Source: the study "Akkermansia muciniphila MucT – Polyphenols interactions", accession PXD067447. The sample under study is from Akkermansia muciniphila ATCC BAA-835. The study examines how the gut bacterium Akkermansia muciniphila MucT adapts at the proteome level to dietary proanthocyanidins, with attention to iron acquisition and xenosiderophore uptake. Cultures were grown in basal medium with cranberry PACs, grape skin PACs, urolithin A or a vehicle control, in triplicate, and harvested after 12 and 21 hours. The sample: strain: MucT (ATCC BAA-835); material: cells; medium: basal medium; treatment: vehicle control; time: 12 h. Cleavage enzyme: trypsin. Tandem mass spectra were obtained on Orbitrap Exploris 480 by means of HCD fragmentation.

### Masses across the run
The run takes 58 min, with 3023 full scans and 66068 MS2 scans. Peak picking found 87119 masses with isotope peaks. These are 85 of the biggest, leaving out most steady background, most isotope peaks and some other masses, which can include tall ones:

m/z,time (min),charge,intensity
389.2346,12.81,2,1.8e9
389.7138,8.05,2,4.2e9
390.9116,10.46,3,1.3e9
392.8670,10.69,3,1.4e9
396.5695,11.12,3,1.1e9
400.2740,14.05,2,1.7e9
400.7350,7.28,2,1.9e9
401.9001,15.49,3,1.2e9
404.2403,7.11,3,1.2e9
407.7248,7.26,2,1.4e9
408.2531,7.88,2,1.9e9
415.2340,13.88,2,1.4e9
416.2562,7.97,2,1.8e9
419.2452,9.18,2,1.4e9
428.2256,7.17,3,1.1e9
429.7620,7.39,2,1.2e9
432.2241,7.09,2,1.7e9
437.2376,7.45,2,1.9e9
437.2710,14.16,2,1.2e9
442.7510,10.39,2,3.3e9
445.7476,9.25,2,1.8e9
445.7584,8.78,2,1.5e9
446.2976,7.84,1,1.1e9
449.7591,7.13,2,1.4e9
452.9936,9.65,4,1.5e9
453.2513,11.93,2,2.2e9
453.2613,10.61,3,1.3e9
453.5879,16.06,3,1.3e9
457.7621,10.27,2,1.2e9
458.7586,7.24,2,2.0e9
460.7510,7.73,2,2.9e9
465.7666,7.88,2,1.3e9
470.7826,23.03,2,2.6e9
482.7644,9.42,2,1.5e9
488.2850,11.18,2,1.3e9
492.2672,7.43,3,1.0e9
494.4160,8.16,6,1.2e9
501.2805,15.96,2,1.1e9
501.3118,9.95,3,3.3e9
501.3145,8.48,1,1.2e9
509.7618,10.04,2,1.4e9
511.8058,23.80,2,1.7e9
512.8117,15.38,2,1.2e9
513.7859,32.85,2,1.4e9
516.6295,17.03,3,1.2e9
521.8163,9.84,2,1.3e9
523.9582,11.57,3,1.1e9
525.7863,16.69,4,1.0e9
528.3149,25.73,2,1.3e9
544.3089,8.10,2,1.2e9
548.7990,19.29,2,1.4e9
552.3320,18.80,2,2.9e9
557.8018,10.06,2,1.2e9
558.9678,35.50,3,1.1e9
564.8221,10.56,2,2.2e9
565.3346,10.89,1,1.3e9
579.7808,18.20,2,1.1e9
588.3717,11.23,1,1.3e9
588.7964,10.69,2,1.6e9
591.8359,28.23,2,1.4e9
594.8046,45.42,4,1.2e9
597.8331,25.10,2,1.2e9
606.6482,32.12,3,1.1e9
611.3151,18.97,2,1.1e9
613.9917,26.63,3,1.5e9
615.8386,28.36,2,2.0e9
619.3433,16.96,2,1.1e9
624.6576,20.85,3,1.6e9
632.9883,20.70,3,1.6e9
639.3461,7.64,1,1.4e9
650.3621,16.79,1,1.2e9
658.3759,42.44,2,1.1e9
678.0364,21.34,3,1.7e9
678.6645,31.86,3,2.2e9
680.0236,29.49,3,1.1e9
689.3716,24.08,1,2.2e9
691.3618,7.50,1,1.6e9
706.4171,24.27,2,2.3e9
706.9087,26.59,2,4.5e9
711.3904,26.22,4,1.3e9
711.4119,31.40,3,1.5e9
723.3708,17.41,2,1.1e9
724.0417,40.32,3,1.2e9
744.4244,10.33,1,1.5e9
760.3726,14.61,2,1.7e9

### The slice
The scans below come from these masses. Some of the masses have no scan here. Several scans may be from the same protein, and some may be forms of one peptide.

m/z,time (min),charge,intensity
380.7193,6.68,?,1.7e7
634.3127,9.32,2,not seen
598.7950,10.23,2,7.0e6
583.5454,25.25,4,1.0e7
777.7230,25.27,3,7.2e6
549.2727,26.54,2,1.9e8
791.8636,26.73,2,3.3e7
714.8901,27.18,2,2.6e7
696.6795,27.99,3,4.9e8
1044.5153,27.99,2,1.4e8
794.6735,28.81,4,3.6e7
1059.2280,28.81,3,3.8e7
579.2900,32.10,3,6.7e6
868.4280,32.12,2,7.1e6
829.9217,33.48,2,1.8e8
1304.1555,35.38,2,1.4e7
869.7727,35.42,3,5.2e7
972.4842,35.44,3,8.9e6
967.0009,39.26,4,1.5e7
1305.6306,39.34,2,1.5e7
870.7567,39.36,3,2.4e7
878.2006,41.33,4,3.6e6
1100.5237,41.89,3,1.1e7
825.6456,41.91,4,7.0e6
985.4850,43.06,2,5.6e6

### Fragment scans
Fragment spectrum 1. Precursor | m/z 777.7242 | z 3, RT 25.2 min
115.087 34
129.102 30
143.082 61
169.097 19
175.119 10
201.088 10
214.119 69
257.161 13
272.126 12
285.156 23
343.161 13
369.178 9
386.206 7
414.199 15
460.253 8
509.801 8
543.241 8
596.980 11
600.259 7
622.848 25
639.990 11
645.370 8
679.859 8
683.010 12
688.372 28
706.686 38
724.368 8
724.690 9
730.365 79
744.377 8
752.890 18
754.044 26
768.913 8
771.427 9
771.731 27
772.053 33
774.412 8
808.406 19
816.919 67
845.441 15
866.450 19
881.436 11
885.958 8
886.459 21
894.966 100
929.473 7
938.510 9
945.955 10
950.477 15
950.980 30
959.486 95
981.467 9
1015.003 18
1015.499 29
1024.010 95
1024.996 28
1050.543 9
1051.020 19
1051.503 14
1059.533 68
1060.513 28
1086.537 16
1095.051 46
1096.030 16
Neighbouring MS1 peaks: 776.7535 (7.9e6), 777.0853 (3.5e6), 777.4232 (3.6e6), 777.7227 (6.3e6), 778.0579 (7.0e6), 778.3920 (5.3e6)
Best hit: AAAAEEGVQEMPERVMTIRSR [almost certain]
From: TonB-dependent receptor (Amuc_0336, B2UMW9)
Annotation:
  894.97 y15^2
  959.49 y16^2
  1024.01 y17^2
  730.37 y19^3
  214.12 b3
  1059.53 y18^2
  816.92 y13^2
  143.08 b2
  1095.05 y19^2
  706.69 y18^3
  115.09 a2
  772.05 p-NH3^3
  950.98 y16-NH3^2
  1015.50 y17-NH3^2
  688.37 y11^2
  754.04 y20^3
  622.85 y10^2
  285.16 b4
  886.46 y15-NH3^2
  1051.02 y18-NH3^2
  866.45 y14^2
  808.41 y13-NH3^2
  752.89 y12^2
  1015.00 y17-H2O^2
  1086.54 y19-NH3^2
  414.20 b5
  950.48 y16-H2O^2
  257.16 a4
  343.16 AAAE internal
  272.13 AAE internal
  201.09 AE internal
  175.12 y1
  679.86 y11-NH3^2
  543.24 b6
  509.80 y8^2
  885.96 y15-H2O^2
  744.38 y12-NH3^2
  386.21 a5
  600.26 b7

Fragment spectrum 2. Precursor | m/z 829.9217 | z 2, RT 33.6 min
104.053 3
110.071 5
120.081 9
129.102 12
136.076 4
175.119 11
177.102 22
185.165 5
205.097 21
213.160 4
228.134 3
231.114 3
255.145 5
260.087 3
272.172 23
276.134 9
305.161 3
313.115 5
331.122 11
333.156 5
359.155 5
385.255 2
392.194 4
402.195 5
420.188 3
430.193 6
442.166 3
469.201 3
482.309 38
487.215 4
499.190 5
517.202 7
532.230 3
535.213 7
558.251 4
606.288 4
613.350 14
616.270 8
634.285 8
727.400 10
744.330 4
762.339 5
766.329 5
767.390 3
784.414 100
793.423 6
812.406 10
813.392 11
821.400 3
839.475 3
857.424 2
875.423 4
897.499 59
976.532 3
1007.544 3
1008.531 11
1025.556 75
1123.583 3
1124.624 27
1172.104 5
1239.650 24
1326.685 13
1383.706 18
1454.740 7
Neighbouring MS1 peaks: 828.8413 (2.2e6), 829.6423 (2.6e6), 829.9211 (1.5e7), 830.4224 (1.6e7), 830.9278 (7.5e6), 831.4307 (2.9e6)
Best hit: GFAGSDVQIGNMPLPR [almost certain]
From: TonB-dependent receptor (Amuc_0336, B2UMW9)
Annotation:
  784.41 y7
  1025.56 y9
  897.50 y8
  482.31 y4
  1124.62 y10
  1239.65 y11
  272.17 y2
  177.10 a2
  205.10 b2
  1383.71 y13
  613.35 y5
  1326.69 y12
  1008.53 y9-NH3
  175.12 y1
  331.12 AGSD internal
  120.08 Imm-F
  276.13 b3
  634.29 b7
  616.27 b7-H2O
  1454.74 y14
  517.20 b6-H2O
  535.21 b6
  430.19 SDVQ internal
  255.15 y2-NH3
  359.16 GSDV internal
  762.34 b8
  333.16 b4
  606.29 a7
  875.42 b9
  392.19 a5
  744.33 b8-H2O
  260.09 GSD internal
  228.13 VQ internal
  305.16 a4
  420.19 b5
  767.39 y7-NH3
  821.40 p-NH3^2
  104.05 Imm-M
  857.42 b9-H2O
  385.26 y3

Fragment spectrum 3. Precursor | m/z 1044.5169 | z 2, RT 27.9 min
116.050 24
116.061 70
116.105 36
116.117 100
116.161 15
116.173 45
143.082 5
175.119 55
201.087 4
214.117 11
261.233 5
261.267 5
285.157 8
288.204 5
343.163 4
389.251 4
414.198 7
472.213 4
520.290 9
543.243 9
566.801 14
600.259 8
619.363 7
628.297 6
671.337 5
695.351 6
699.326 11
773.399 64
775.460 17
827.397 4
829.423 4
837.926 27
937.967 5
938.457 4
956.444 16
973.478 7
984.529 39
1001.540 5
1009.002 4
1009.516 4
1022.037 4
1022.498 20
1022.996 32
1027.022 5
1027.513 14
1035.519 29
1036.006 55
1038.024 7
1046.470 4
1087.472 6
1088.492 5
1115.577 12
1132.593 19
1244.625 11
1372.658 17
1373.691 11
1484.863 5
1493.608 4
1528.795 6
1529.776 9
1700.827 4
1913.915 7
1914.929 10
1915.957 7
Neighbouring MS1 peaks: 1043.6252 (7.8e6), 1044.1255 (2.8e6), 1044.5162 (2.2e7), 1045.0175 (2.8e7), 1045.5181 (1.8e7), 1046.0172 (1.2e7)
Relative to scan 1, the neutral mass is about 243.13 Da lighter. Shared peaks include scan 1's b2, b3, b4, b5, b6, b7 and y1. Moved by the same mass, divided by the ion's charge: that scan's y11^2 to 566.80 (y9^2 here), y13^2 to 695.35 (y11^2 here), y15^2 to 773.40 (y13^2 here), y16^2 to 837.93 (y14^2 here), y18^2 to 937.97 (y16^2 here).
Best hit: AAAAEEGVQEMPERVMTIR [almost certain]
From: TonB-dependent receptor (Amuc_0336, B2UMW9)
Annotation:
  773.40 y13^2
  1036.01 p-NH3^2
  175.12 y1
  984.53 y8-NH3
  1035.52 p-H2O^2
  837.93 y14^2
  1132.59 y9
  775.46 y6
  1372.66 y11-NH3
  956.44 b10
  566.80 y9^2
  1115.58 y9-NH3
  699.33 b8
  214.12 b3
  1244.63 y10-NH3
  1914.93 b18+i
  520.29 y4
  543.24 b6
  600.26 b7
  285.16 b4
  414.20 b5
  1913.92 b18
  619.36 y5
  973.48 y17^2
  1087.47 b11
  695.35 y11^2
  143.08 b2
  288.20 y2
  1001.54 y8
  671.34 a8
  937.97 y16^2
  827.40 b9
  389.25 y3
  343.16 AAAE internal
  1009.00 y18^2
  201.09 AE internal

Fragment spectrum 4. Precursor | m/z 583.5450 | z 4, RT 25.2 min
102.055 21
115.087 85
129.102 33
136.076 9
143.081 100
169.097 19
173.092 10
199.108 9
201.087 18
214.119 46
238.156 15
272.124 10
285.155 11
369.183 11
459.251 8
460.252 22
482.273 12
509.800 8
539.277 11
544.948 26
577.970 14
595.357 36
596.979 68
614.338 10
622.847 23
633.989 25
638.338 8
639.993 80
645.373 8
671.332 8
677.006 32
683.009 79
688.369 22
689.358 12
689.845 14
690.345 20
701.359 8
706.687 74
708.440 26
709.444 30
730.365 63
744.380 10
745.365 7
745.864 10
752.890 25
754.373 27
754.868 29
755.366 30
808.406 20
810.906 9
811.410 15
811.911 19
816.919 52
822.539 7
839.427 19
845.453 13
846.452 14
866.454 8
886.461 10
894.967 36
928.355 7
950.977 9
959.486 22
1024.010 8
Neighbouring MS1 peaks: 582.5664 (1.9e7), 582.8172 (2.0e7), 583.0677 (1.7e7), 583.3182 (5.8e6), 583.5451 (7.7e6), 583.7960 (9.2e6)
Same neutral mass as scan 1, in a different charge state and at about the same time. Recurring here: that scan's y12^2, y13^2, y14^2, y15^2, y16^2, y17^2, y18^3 and y19^3.
Best hit: AAAAEEGVQEMPERVMTIRSR [almost certain]
From: TonB-dependent receptor (Amuc_0336, B2UMW9)
Annotation:
  143.08 b2
  115.09 a2
  639.99 y16^3
  683.01 y17^3
  706.69 y18^3
  596.98 y15^3
  730.37 y19^3
  816.92 y13^2
  214.12 b3
  894.97 y15^2
  544.95 y13^3
  752.89 y12^2
  622.85 y10^2
  959.49 y16^2
  688.37 y11^2
  102.06 Imm-E
  808.41 y13-NH3^2
  201.09 AE internal
  577.97 y14^3
  285.16 b4
  272.12 AAE internal
  744.38 y12-NH3^2
  614.34 y10-NH3^2
  173.09 AE-CO internal
  950.98 y16-NH3^2
  866.45 y14^2
  509.80 y8^2
  459.25 y11^3
  1024.01 y17^2
Likely co-fragmented peptide: PRDIIILECTEAKAEGKPTSR (4+, m/z 582.57): y4 460.25, b4 482.27, b5 595.36, y6 645.37, b6 708.44, y8 845.45

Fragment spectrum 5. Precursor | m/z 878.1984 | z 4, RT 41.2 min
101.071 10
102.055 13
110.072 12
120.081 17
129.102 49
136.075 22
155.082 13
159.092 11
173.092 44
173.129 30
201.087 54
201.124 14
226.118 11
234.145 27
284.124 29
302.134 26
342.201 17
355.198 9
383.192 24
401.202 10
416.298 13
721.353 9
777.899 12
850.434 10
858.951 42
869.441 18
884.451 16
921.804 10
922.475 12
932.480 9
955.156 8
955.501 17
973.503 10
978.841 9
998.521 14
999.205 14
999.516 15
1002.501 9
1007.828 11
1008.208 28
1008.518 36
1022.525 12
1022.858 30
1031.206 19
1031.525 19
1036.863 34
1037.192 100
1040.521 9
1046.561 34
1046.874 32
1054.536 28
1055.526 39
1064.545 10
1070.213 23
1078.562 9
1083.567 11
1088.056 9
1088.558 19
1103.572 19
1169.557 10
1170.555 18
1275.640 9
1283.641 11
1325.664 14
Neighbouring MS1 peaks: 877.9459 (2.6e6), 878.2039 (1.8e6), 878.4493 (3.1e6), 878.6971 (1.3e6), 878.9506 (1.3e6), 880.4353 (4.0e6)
Best hit: AETVSSATLTNMKTEEVPQTVNVITRDLMDSK as its M+1 isotope [more likely than not] / AETVSSATLTN[Deamidated]MKTEEVPQTVNVITRDLMDSK [less likely]
From: TonB-dependent receptor (Amuc_0336, B2UMW9)
Annotation, assuming the first:
  1037.19 y28^3+i
  201.09 b2
  129.10 y1-H2O
  173.09 a2
  858.95 y15^2
  1036.86 y28^3
  284.12 b3-H2O
  234.15 y2
  302.13 b3
  383.19 b4-H2O
  1088.56 y19^2+i
  1103.57 y30^3
  102.06 Imm-E
  1007.83 y27^3
  101.07 Imm-Q
  401.20 b4
  850.43 y15-NH3^2
  1088.06 y19^2
  978.84 y26^3
  1078.56 y9
  955.16 y25^3

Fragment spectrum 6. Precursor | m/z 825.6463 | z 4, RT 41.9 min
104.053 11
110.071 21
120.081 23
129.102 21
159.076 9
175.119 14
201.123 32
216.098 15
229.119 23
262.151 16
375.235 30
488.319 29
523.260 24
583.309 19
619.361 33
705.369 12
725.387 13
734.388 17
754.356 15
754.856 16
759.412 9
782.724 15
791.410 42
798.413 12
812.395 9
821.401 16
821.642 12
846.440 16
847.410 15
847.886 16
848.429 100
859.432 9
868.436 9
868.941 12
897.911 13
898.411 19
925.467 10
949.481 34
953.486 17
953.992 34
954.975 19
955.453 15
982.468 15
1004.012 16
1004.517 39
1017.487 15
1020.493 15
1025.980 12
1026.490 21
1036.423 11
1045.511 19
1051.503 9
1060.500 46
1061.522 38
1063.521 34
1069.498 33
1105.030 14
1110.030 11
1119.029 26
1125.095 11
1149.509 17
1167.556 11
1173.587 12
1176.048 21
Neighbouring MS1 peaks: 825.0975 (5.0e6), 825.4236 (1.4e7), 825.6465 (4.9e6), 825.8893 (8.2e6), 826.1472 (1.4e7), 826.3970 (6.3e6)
Best hit: DLMDSKGSDSLVEALRMDSSVNTGGDMLLSR [almost certain]
From: TonB-dependent receptor (Amuc_0336, B2UMW9)
Annotation:
  848.43 y8
  791.41 y7
  949.48 y9
  1063.52 y10
  619.36 y5
  1069.50 b20^2
  201.12 a2
  375.24 y3
  488.32 y4
  1119.03 b21^2
  523.26 y10-H2O^2
  229.12 b2
  1176.05 b22^2
  1026.49 y19^2
  1045.51 y10-H2O
  1149.51 b11
  734.39 y6
  262.15 y2
  982.47 b18^2
  216.10 NT internal
  1017.49 y19-H2O^2
  175.12 y1
  1025.98 b19^2
  1036.42 b10
  1110.03 b21-H2O^2
  104.05 Imm-M
  859.43 b16^2
  159.08 TG internal

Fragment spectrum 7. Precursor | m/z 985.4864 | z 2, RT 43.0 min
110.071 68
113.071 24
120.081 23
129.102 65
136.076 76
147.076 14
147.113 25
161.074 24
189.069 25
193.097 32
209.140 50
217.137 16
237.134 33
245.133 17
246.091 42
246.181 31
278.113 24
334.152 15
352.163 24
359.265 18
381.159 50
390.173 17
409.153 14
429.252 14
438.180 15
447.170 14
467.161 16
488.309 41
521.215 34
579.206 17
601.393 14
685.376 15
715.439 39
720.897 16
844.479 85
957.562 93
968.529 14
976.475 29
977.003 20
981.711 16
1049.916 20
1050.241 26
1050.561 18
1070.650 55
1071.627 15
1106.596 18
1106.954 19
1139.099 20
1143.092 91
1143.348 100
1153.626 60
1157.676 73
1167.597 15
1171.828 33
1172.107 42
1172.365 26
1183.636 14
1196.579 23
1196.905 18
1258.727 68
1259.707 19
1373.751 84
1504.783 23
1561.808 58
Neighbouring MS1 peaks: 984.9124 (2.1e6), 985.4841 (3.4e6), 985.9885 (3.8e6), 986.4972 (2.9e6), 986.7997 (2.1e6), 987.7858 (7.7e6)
Best hit: GMGYGMDTSLIENIEIVK [almost certain]
From: TonB-dependent receptor (Amuc_0336, B2UMW9)
Annotation:
  957.56 y8
  844.48 y7
  1373.75 y12
  136.08 Imm-Y
  1157.68 y10
  1258.73 y11
  129.10 y1-H2O
  1561.81 y14
  1070.65 y9
  381.16 a4
  246.09 b3
  488.31 y4
  715.44 y6
  246.18 y2
  976.48 p-H2O^2
  189.07 b2
  147.11 y1
  278.11 GYG internal
  161.07 a2
  1504.78 y13
  359.27 y3
  579.21 b6-H2O
  467.16 YGMD internal
  409.15 b4
  601.39 y5

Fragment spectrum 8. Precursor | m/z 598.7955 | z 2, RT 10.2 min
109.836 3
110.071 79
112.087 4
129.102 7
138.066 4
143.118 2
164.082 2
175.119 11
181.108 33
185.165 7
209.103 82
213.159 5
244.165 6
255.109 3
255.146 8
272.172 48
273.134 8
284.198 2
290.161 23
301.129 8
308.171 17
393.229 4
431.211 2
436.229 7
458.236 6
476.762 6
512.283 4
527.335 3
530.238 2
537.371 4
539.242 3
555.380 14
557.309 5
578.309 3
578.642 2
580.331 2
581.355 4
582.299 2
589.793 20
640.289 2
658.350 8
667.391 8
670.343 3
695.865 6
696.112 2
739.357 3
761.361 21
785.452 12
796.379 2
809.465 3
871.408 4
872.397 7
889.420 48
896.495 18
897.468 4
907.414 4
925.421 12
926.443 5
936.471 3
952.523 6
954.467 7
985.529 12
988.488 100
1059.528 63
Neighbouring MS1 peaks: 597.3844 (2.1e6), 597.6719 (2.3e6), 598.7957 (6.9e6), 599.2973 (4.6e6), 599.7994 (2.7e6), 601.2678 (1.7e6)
Best hit: HAVQCTVGEPR [almost certain]
From: TonB-dependent receptor (Amuc_0336, B2UMW9)
Annotation:
  988.49 y9
  209.10 b2
  110.07 Imm-H
  1059.53 y10
  889.42 y8
  272.17 y2
  181.11 a2
  290.16 b3-H2O
  761.36 y7
  589.79 p-H2O^2
  308.17 b3
  925.42 b9
  175.12 y1
  255.15 y2-NH3
  658.35 y6
  872.40 y8-NH3
  436.23 b4
  458.24 y4
  557.31 y5
  112.09 Imm-R-NH3
  871.41 y8-H2O
  907.41 b9-H2O
  539.24 b5
  739.36 b7
  796.38 b8
  640.29 b6

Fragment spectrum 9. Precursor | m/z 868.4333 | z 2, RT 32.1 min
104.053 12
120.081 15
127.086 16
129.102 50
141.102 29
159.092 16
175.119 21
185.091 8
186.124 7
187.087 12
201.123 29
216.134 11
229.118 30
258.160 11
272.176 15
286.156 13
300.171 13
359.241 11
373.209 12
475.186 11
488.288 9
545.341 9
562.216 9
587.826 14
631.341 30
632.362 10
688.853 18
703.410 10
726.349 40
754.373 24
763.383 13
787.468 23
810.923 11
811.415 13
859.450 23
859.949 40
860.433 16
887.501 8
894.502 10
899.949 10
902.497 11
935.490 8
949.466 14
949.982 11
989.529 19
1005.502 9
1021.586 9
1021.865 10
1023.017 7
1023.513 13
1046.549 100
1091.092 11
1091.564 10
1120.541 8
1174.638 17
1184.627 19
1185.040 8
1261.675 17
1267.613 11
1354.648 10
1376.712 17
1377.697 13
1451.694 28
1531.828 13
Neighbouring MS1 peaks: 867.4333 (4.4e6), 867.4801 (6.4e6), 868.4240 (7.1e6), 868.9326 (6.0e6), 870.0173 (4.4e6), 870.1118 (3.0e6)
Best hit: DLMDSKGSDSLVEALR [almost certain]
From: TonB-dependent receptor (Amuc_0336, B2UMW9)
Annotation:
  1046.55 y10
  229.12 b2
  631.34 y12^2
  201.12 a2
  754.37 y14^2
  787.47 y7
  175.12 y1
  989.53 y9
  688.85 y13^2
  1261.68 y12
  1376.71 y13
  1174.64 y11
  587.83 y11^2
  104.05 Imm-M
  359.24 y3
  810.92 y15^2
  216.13 SK internal
  902.50 y8
  475.19 b4
  488.29 y4
  562.22 b5
  186.12 KG internal

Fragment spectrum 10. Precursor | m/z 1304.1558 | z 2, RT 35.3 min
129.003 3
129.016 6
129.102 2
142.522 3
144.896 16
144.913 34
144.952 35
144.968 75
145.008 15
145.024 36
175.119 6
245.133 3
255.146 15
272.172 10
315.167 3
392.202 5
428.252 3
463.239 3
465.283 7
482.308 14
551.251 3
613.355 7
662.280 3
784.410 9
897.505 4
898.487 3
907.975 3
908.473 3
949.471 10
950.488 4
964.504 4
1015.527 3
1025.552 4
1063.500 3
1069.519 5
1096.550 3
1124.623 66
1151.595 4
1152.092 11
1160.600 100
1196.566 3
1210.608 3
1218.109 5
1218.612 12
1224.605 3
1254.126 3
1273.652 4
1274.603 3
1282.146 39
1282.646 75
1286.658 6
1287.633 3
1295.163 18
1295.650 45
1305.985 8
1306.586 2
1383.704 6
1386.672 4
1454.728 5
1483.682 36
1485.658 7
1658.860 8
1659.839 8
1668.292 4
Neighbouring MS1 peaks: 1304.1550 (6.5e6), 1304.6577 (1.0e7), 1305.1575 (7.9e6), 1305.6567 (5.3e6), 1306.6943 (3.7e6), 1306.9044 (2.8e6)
Relative to scan 2, the neutral mass is about 948.47 Da heavier. The peaks in common include that scan's y4, y5, y7, y8, y9, y10, y13 and y14. Shifted by that mass: that scan's b3 to 1224.61 (b11 here), b6 to 1483.68 (b14 here).
Best hit: TADQYTIRGFAGSDVQIGNMPLPR [almost certain]
From: TonB-dependent receptor (Amuc_0336, B2UMW9)
Annotation:
  1160.60 y21^2
  1124.62 y10
  1295.65 p-NH3^2
  1483.68 b14
  1295.16 p-H2O^2
  255.15 y2-NH3
  482.31 y4
  1218.61 y22^2+i
  1152.09 y21-NH3^2
  949.47 b8
  272.17 y2
  784.41 y7
  1658.86 y16
  465.28 y4-NH3
  613.36 y5
  175.12 y1
  1383.70 y13
  1218.11 y22^2
  1454.73 y14
  964.50 y18^2
  897.51 y8
  1151.60 y21-H2O^2
  1025.55 y9
  908.47 y17^2+i
  1224.61 b11
  1096.55 y20^2
  1063.50 b20^2
  662.28 b6-H2O
  907.98 y17^2

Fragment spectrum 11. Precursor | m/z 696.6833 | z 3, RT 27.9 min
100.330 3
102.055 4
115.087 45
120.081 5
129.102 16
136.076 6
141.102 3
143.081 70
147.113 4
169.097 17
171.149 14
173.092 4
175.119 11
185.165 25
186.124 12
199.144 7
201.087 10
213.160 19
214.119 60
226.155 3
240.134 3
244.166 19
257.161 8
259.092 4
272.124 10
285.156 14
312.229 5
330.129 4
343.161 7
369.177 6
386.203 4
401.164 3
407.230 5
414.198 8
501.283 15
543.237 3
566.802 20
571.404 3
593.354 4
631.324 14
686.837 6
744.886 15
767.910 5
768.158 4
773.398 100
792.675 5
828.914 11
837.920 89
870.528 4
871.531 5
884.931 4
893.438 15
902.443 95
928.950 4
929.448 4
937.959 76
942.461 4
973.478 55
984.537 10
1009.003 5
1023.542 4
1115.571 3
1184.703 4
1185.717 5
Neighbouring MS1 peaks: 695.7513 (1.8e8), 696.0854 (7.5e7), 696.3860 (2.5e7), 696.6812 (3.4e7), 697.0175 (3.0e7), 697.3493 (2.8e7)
Same neutral mass as scan 3, in a different charge state and at about the same time. The peaks in common include that scan's b6, y1, y9^2, y13^2, y14^2, y16^2, y17^2 and y18^2.
Best hit: AAAAEEGVQEMPERVMTIR [almost certain]
From: TonB-dependent receptor (Amuc_0336, B2UMW9)
Annotation:
  773.40 y13^2
  902.44 y15^2
  837.92 y14^2
  937.96 y16^2
  143.08 b2
  214.12 b3
  973.48 y17^2
  115.09 a2
  566.80 y9^2
  893.44 y15-H2O^2
  744.89 y12^2
  501.28 y8^2
  631.32 y10^2
  285.16 b4
  186.12 a3
  175.12 y1
  828.91 y14-H2O^2
  272.12 AAE internal
  201.09 AE internal
  984.54 y8-NH3
  257.16 a4
  414.20 b5
  343.16 AAAE internal
  686.84 y11-NH3^2
  1009.00 y18^2
  929.45 y16-NH3^2
  330.13 AEE internal
  102.06 Imm-E
  173.09 AE-CO internal
  386.20 a5
  259.09 EE internal
  928.95 y16-H2O^2
  543.24 b6
  1115.57 y9-NH3
  401.16 AAEE internal

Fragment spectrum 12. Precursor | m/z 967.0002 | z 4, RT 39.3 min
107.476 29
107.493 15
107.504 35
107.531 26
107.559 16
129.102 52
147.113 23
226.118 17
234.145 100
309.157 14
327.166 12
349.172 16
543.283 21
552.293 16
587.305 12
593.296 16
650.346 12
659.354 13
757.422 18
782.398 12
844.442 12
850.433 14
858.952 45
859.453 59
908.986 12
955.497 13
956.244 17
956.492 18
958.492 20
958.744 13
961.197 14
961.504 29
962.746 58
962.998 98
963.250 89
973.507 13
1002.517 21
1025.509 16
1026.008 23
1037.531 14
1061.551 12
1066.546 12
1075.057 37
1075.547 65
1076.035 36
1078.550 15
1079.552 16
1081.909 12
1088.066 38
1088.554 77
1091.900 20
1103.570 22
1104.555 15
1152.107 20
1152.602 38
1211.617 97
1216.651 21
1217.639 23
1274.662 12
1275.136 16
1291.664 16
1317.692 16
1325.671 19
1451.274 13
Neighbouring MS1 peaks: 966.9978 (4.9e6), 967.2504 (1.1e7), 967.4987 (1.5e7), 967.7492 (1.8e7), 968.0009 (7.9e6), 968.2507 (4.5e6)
Best hit: SLRAETVSSATLTNMKTEEVPQTVNVITRDLMDSK [almost certain]
From: TonB-dependent receptor (Amuc_0336, B2UMW9)
Annotation:
  234.15 y2
  963.00 p-NH3^4+i
  963.25 p-NH3^4+2i
  859.45 y15^2+i
  962.75 p-NH3^4
  129.10 y1-H2O
  858.95 y15^2
  1088.07 y19^2
  1152.60 y20^2+i
  1075.06 b20^2
  1026.01 b19^2+i
  147.11 y1
  1217.64 y21^2
  1103.57 b11
  1216.65 b12
  1002.52 b10
  543.28 b11-H2O^2
  1152.11 y20^2
  757.42 b7
  1025.51 b19^2
  552.29 b11^2
  349.17 y3
  1291.66 y11
  593.30 y5
  1079.55 y19-NH3^2
  1317.69 b13
  1078.55 y9
  850.43 y15-NH3^2
  309.16 PQT-H2O internal
  1037.53 y18^2
  659.35 b13^2
  1274.66 y22^2
  844.44 b8
  1061.55 y9-NH3
  1066.55 b20-NH3^2
  650.35 b13-H2O^2
  327.17 PQT internal

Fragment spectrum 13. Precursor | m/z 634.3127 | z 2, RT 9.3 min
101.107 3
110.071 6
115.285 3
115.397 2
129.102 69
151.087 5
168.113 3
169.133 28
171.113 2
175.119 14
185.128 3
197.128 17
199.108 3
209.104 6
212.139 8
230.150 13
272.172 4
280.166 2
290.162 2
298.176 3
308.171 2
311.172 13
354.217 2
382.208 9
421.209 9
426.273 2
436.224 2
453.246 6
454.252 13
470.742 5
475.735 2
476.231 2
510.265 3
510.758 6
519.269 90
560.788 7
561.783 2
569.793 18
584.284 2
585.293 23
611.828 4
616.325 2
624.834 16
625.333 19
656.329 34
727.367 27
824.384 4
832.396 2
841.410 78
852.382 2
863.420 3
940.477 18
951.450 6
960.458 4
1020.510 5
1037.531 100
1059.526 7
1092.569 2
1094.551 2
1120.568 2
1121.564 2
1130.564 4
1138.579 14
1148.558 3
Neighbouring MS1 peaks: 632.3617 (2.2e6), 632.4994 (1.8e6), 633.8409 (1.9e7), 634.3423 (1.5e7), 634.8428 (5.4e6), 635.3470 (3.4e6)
Best hit: HAVQC[Propionamide]TVGEPR [less likely]
From: TonB-dependent receptor (Amuc_0336, B2UMW9), if the peptide is right
Annotation:
  175.12 y1
  1059.53 y9
  110.07 Imm-H
  209.10 b2
  1130.56 y10
  272.17 y2
  960.46 y8
  832.40 y7
  290.16 b3-H2O
  308.17 b3

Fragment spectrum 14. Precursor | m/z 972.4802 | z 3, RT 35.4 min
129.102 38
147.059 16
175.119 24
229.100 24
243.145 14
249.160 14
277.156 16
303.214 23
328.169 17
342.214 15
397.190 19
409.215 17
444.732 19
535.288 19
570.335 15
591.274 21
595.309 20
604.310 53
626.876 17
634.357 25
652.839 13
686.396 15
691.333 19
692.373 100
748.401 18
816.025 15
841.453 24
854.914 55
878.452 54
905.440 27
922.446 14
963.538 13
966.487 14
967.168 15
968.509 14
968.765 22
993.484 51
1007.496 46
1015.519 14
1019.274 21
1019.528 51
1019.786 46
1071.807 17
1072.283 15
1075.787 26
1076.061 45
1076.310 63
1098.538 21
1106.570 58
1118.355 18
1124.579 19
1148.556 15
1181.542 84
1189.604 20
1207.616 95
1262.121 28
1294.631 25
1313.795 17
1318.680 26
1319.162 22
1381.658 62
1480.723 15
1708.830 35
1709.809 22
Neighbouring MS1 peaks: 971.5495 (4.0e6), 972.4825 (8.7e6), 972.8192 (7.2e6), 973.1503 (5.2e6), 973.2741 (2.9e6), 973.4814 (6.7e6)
Best hit: not identified

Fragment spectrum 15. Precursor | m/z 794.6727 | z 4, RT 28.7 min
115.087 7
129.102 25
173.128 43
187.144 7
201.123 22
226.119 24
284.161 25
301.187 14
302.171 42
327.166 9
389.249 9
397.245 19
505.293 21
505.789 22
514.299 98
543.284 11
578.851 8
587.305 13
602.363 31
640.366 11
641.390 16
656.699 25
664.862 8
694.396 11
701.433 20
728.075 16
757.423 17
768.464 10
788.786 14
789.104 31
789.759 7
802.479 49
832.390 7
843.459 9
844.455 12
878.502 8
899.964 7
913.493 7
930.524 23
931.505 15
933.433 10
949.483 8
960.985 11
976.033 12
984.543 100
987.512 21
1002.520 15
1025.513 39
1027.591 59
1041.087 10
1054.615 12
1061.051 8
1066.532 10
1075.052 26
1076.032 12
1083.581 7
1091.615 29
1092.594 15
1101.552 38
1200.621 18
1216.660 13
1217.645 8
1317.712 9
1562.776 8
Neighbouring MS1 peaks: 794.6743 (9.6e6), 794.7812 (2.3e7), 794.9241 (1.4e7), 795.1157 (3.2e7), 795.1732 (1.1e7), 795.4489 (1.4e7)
Relative to scan 12, the neutral mass is about 689.31 Da lighter. Shared peaks include scan 12's b7, b8, b10, b12, b13, b19^2 and b20^2. Shifted by that mass, divided by the ion's charge: scan 12's y9 to 389.25 (y3 here), y11 to 602.36 (y5 here), y15^2 to 514.30 (y9^2 here).
Best hit: SLRAETVSSATLTNMKTEEVPQTVNVITR [almost certain]
From: TonB-dependent receptor (Amuc_0336, B2UMW9)
Annotation:
  514.30 y9^2
  1027.59 y9
  802.48 y7
  173.13 a2
  1025.51 b19^2
  602.36 y5
  1075.05 b20^2
  226.12 PQ internal
  930.52 y8
  505.79 y9-NH3^2
  201.12 b2
  505.29 y9-H2O^2
  701.43 y6
  757.42 b7
  1002.52 b10
  1216.66 b12
  844.46 b8
  960.99 b18^2
  543.28 b11-H2O^2
  1066.53 b20-NH3^2
  389.25 y3
  1317.71 b13
  327.17 PQT internal
  1562.78 b15
Likely co-fragmented peptide: SITLPDKVTVKVNGSSVQVEGPK (3+, m/z 794.78): y3 301.19, b3 302.17, y8 843.46, y10 987.51, b10 1054.62, y11 1101.55, y12 1200.62

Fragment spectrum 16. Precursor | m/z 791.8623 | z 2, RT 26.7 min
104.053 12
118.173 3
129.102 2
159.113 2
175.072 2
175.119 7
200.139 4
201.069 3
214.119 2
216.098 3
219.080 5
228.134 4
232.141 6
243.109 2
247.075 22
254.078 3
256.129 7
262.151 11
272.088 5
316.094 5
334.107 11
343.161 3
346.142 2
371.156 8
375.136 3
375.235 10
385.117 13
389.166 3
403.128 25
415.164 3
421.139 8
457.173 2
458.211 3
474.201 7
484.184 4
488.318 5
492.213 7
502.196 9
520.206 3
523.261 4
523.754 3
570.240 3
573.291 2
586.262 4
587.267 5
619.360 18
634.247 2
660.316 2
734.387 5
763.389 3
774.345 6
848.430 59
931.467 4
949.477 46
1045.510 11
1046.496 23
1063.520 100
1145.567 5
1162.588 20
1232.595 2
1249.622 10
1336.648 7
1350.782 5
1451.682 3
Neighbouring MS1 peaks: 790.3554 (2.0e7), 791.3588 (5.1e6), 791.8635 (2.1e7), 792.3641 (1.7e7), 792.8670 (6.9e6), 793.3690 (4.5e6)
Relative to scan 6, the neutral mass is about 1716.85 Da lighter. The peaks in common include scan 6's y2, y3, y4, y5, y6, y8, y9 and y10.
Best hit: MDSSVNTGGDMLLSR [almost certain]
From: TonB-dependent receptor (Amuc_0336, B2UMW9)
Annotation:
  1063.52 y10
  848.43 y8
  949.48 y9
  403.13 b4-H2O
  1046.50 y10-NH3
  247.08 b2
  1162.59 y11
  619.36 y5
  104.05 Imm-M
  262.15 y2
  1045.51 y10-H2O
  334.11 b3
  1249.62 y12
  375.24 y3
  502.20 b5-H2O
  421.14 b4
  492.21 a5
  1336.65 y13
  175.12 y1
  316.09 b3-H2O
  734.39 y6
  219.08 a2
  1145.57 y11-NH3
  488.32 y4
  523.26 y10-H2O^2
  931.47 y9-H2O
  523.75 y10-NH3^2
  520.21 b5
  216.10 NT internal
  1451.68 y14
  389.17 DSSV internal
  1232.60 y12-NH3
  175.07 SS internal
  214.12 VN internal
  634.25 b6
  660.32 y13-NH3^2

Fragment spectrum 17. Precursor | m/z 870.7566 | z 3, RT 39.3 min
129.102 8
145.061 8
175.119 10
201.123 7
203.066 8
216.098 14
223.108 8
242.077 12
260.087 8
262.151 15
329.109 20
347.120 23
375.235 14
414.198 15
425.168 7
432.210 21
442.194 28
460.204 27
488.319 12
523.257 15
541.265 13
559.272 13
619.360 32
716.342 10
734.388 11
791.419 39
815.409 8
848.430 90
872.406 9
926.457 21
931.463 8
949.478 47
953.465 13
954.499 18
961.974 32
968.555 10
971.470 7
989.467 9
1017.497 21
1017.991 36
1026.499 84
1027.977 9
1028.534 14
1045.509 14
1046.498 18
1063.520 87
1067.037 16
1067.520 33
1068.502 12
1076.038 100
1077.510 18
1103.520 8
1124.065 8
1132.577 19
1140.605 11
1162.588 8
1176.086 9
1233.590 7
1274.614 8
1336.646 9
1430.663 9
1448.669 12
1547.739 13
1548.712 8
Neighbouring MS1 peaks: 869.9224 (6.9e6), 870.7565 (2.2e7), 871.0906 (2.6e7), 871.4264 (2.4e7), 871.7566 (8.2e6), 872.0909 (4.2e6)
Compared with scan 6, this peptide measures about 689.31 Da lighter. Shared peaks include scan 6's y3, y4, y5, y6, y8, y9, y10 and y19^2. Shifted by that mass: scan 6's b10 to 347.12 (b4 here), b11 to 460.20 (b5 here).
Best hit: GSDSLVEALRMDSSVNTGGDMLLSR [almost certain]
From: TonB-dependent receptor (Amuc_0336, B2UMW9)
Annotation:
  1076.04 y20^2
  848.43 y8
  1063.52 y10
  1026.50 y19^2
  949.48 y9
  1017.99 y19-NH3^2
  1067.52 y20-NH3^2
  961.97 y18^2
  619.36 y5
  442.19 b5-H2O
  460.20 b5
  347.12 b4
  432.21 a5
  1017.50 y19-H2O^2
  926.46 y17^2
  329.11 b4-H2O
  1132.58 y21^2
  1046.50 y10-NH3
  262.15 y2
  523.26 y10-H2O^2
  1028.53 b10
  1045.51 y10-H2O
  375.24 y3
  216.10 NT internal
  1547.74 b15
  953.47 y18-NH3^2
  559.27 b6
  541.27 b6-H2O
  488.32 y4
  242.08 b3-H2O
  1448.67 b14
  734.39 y6
  175.12 y1
  1336.65 y13
  1176.09 y22^2
  1430.66 b14-H2O
  931.46 y9-H2O
  260.09 b3
  203.07 SD internal
  1274.61 b12
  1162.59 y11
  1124.07 y21-NH3^2
  145.06 b2
  201.12 SL internal

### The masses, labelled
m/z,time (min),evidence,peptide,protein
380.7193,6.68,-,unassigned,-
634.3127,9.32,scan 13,HAVQC[Propionamide]TVGEPR (only a guess),"TonB-dependent receptor (B2UMW9), if the peptide is right"
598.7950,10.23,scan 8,HAVQCTVGEPR,TonB-dependent receptor (B2UMW9)
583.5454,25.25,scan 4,AAAAEEGVQEMPERVMTIRSR,TonB-dependent receptor (B2UMW9)
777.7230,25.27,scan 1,AAAAEEGVQEMPERVMTIRSR,TonB-dependent receptor (B2UMW9)
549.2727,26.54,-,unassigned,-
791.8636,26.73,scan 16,MDSSVNTGGDMLLSR,TonB-dependent receptor (B2UMW9)
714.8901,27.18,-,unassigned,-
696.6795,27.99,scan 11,AAAAEEGVQEMPERVMTIR,TonB-dependent receptor (B2UMW9)
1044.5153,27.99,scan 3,AAAAEEGVQEMPERVMTIR,TonB-dependent receptor (B2UMW9)
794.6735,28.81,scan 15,SLRAETVSSATLTNMKTEEVPQTVNVITR,TonB-dependent receptor (B2UMW9)
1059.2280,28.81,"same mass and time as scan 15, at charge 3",SLRAETVSSATLTNMKTEEVPQTVNVITR,TonB-dependent receptor (B2UMW9)
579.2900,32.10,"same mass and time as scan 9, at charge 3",DLMDSKGSDSLVEALR,TonB-dependent receptor (B2UMW9)
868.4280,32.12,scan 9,DLMDSKGSDSLVEALR,TonB-dependent receptor (B2UMW9)
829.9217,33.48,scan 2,GFAGSDVQIGNMPLPR,TonB-dependent receptor (B2UMW9)
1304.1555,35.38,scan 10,TADQYTIRGFAGSDVQIGNMPLPR,TonB-dependent receptor (B2UMW9)
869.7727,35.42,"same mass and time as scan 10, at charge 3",TADQYTIRGFAGSDVQIGNMPLPR,TonB-dependent receptor (B2UMW9)
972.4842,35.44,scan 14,unassigned,-
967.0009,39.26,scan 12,SLRAETVSSATLTNMKTEEVPQTVNVITRDLMDSK,TonB-dependent receptor (B2UMW9)
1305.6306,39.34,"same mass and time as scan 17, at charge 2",GSDSLVEALRMDSSVNTGGDMLLSR,TonB-dependent receptor (B2UMW9)
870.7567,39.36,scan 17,GSDSLVEALRMDSSVNTGGDMLLSR,TonB-dependent receptor (B2UMW9)
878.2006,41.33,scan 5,AETVSSATLTNMKTEEVPQTVNVITRDLMDSK as its M+1 isotope (uncertain),TonB-dependent receptor (B2UMW9)
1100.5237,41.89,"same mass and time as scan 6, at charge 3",DLMDSKGSDSLVEALRMDSSVNTGGDMLLSR,TonB-dependent receptor (B2UMW9)
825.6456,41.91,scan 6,DLMDSKGSDSLVEALRMDSSVNTGGDMLLSR,TonB-dependent receptor (B2UMW9)
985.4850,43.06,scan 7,GMGYGMDTSLIENIEIVK,TonB-dependent receptor (B2UMW9)

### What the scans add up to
- Scans 1, 2, 3, 4, 5, 6, 7, 8, 9, 10, 11, 12, 15, 16 and 17: 13 peptides of TonB-dependent receptor (Amuc_0336, B2UMW9). These scans cover residues 40-162 and 720-730 of its 740 residues. Scan 13 may belong here too.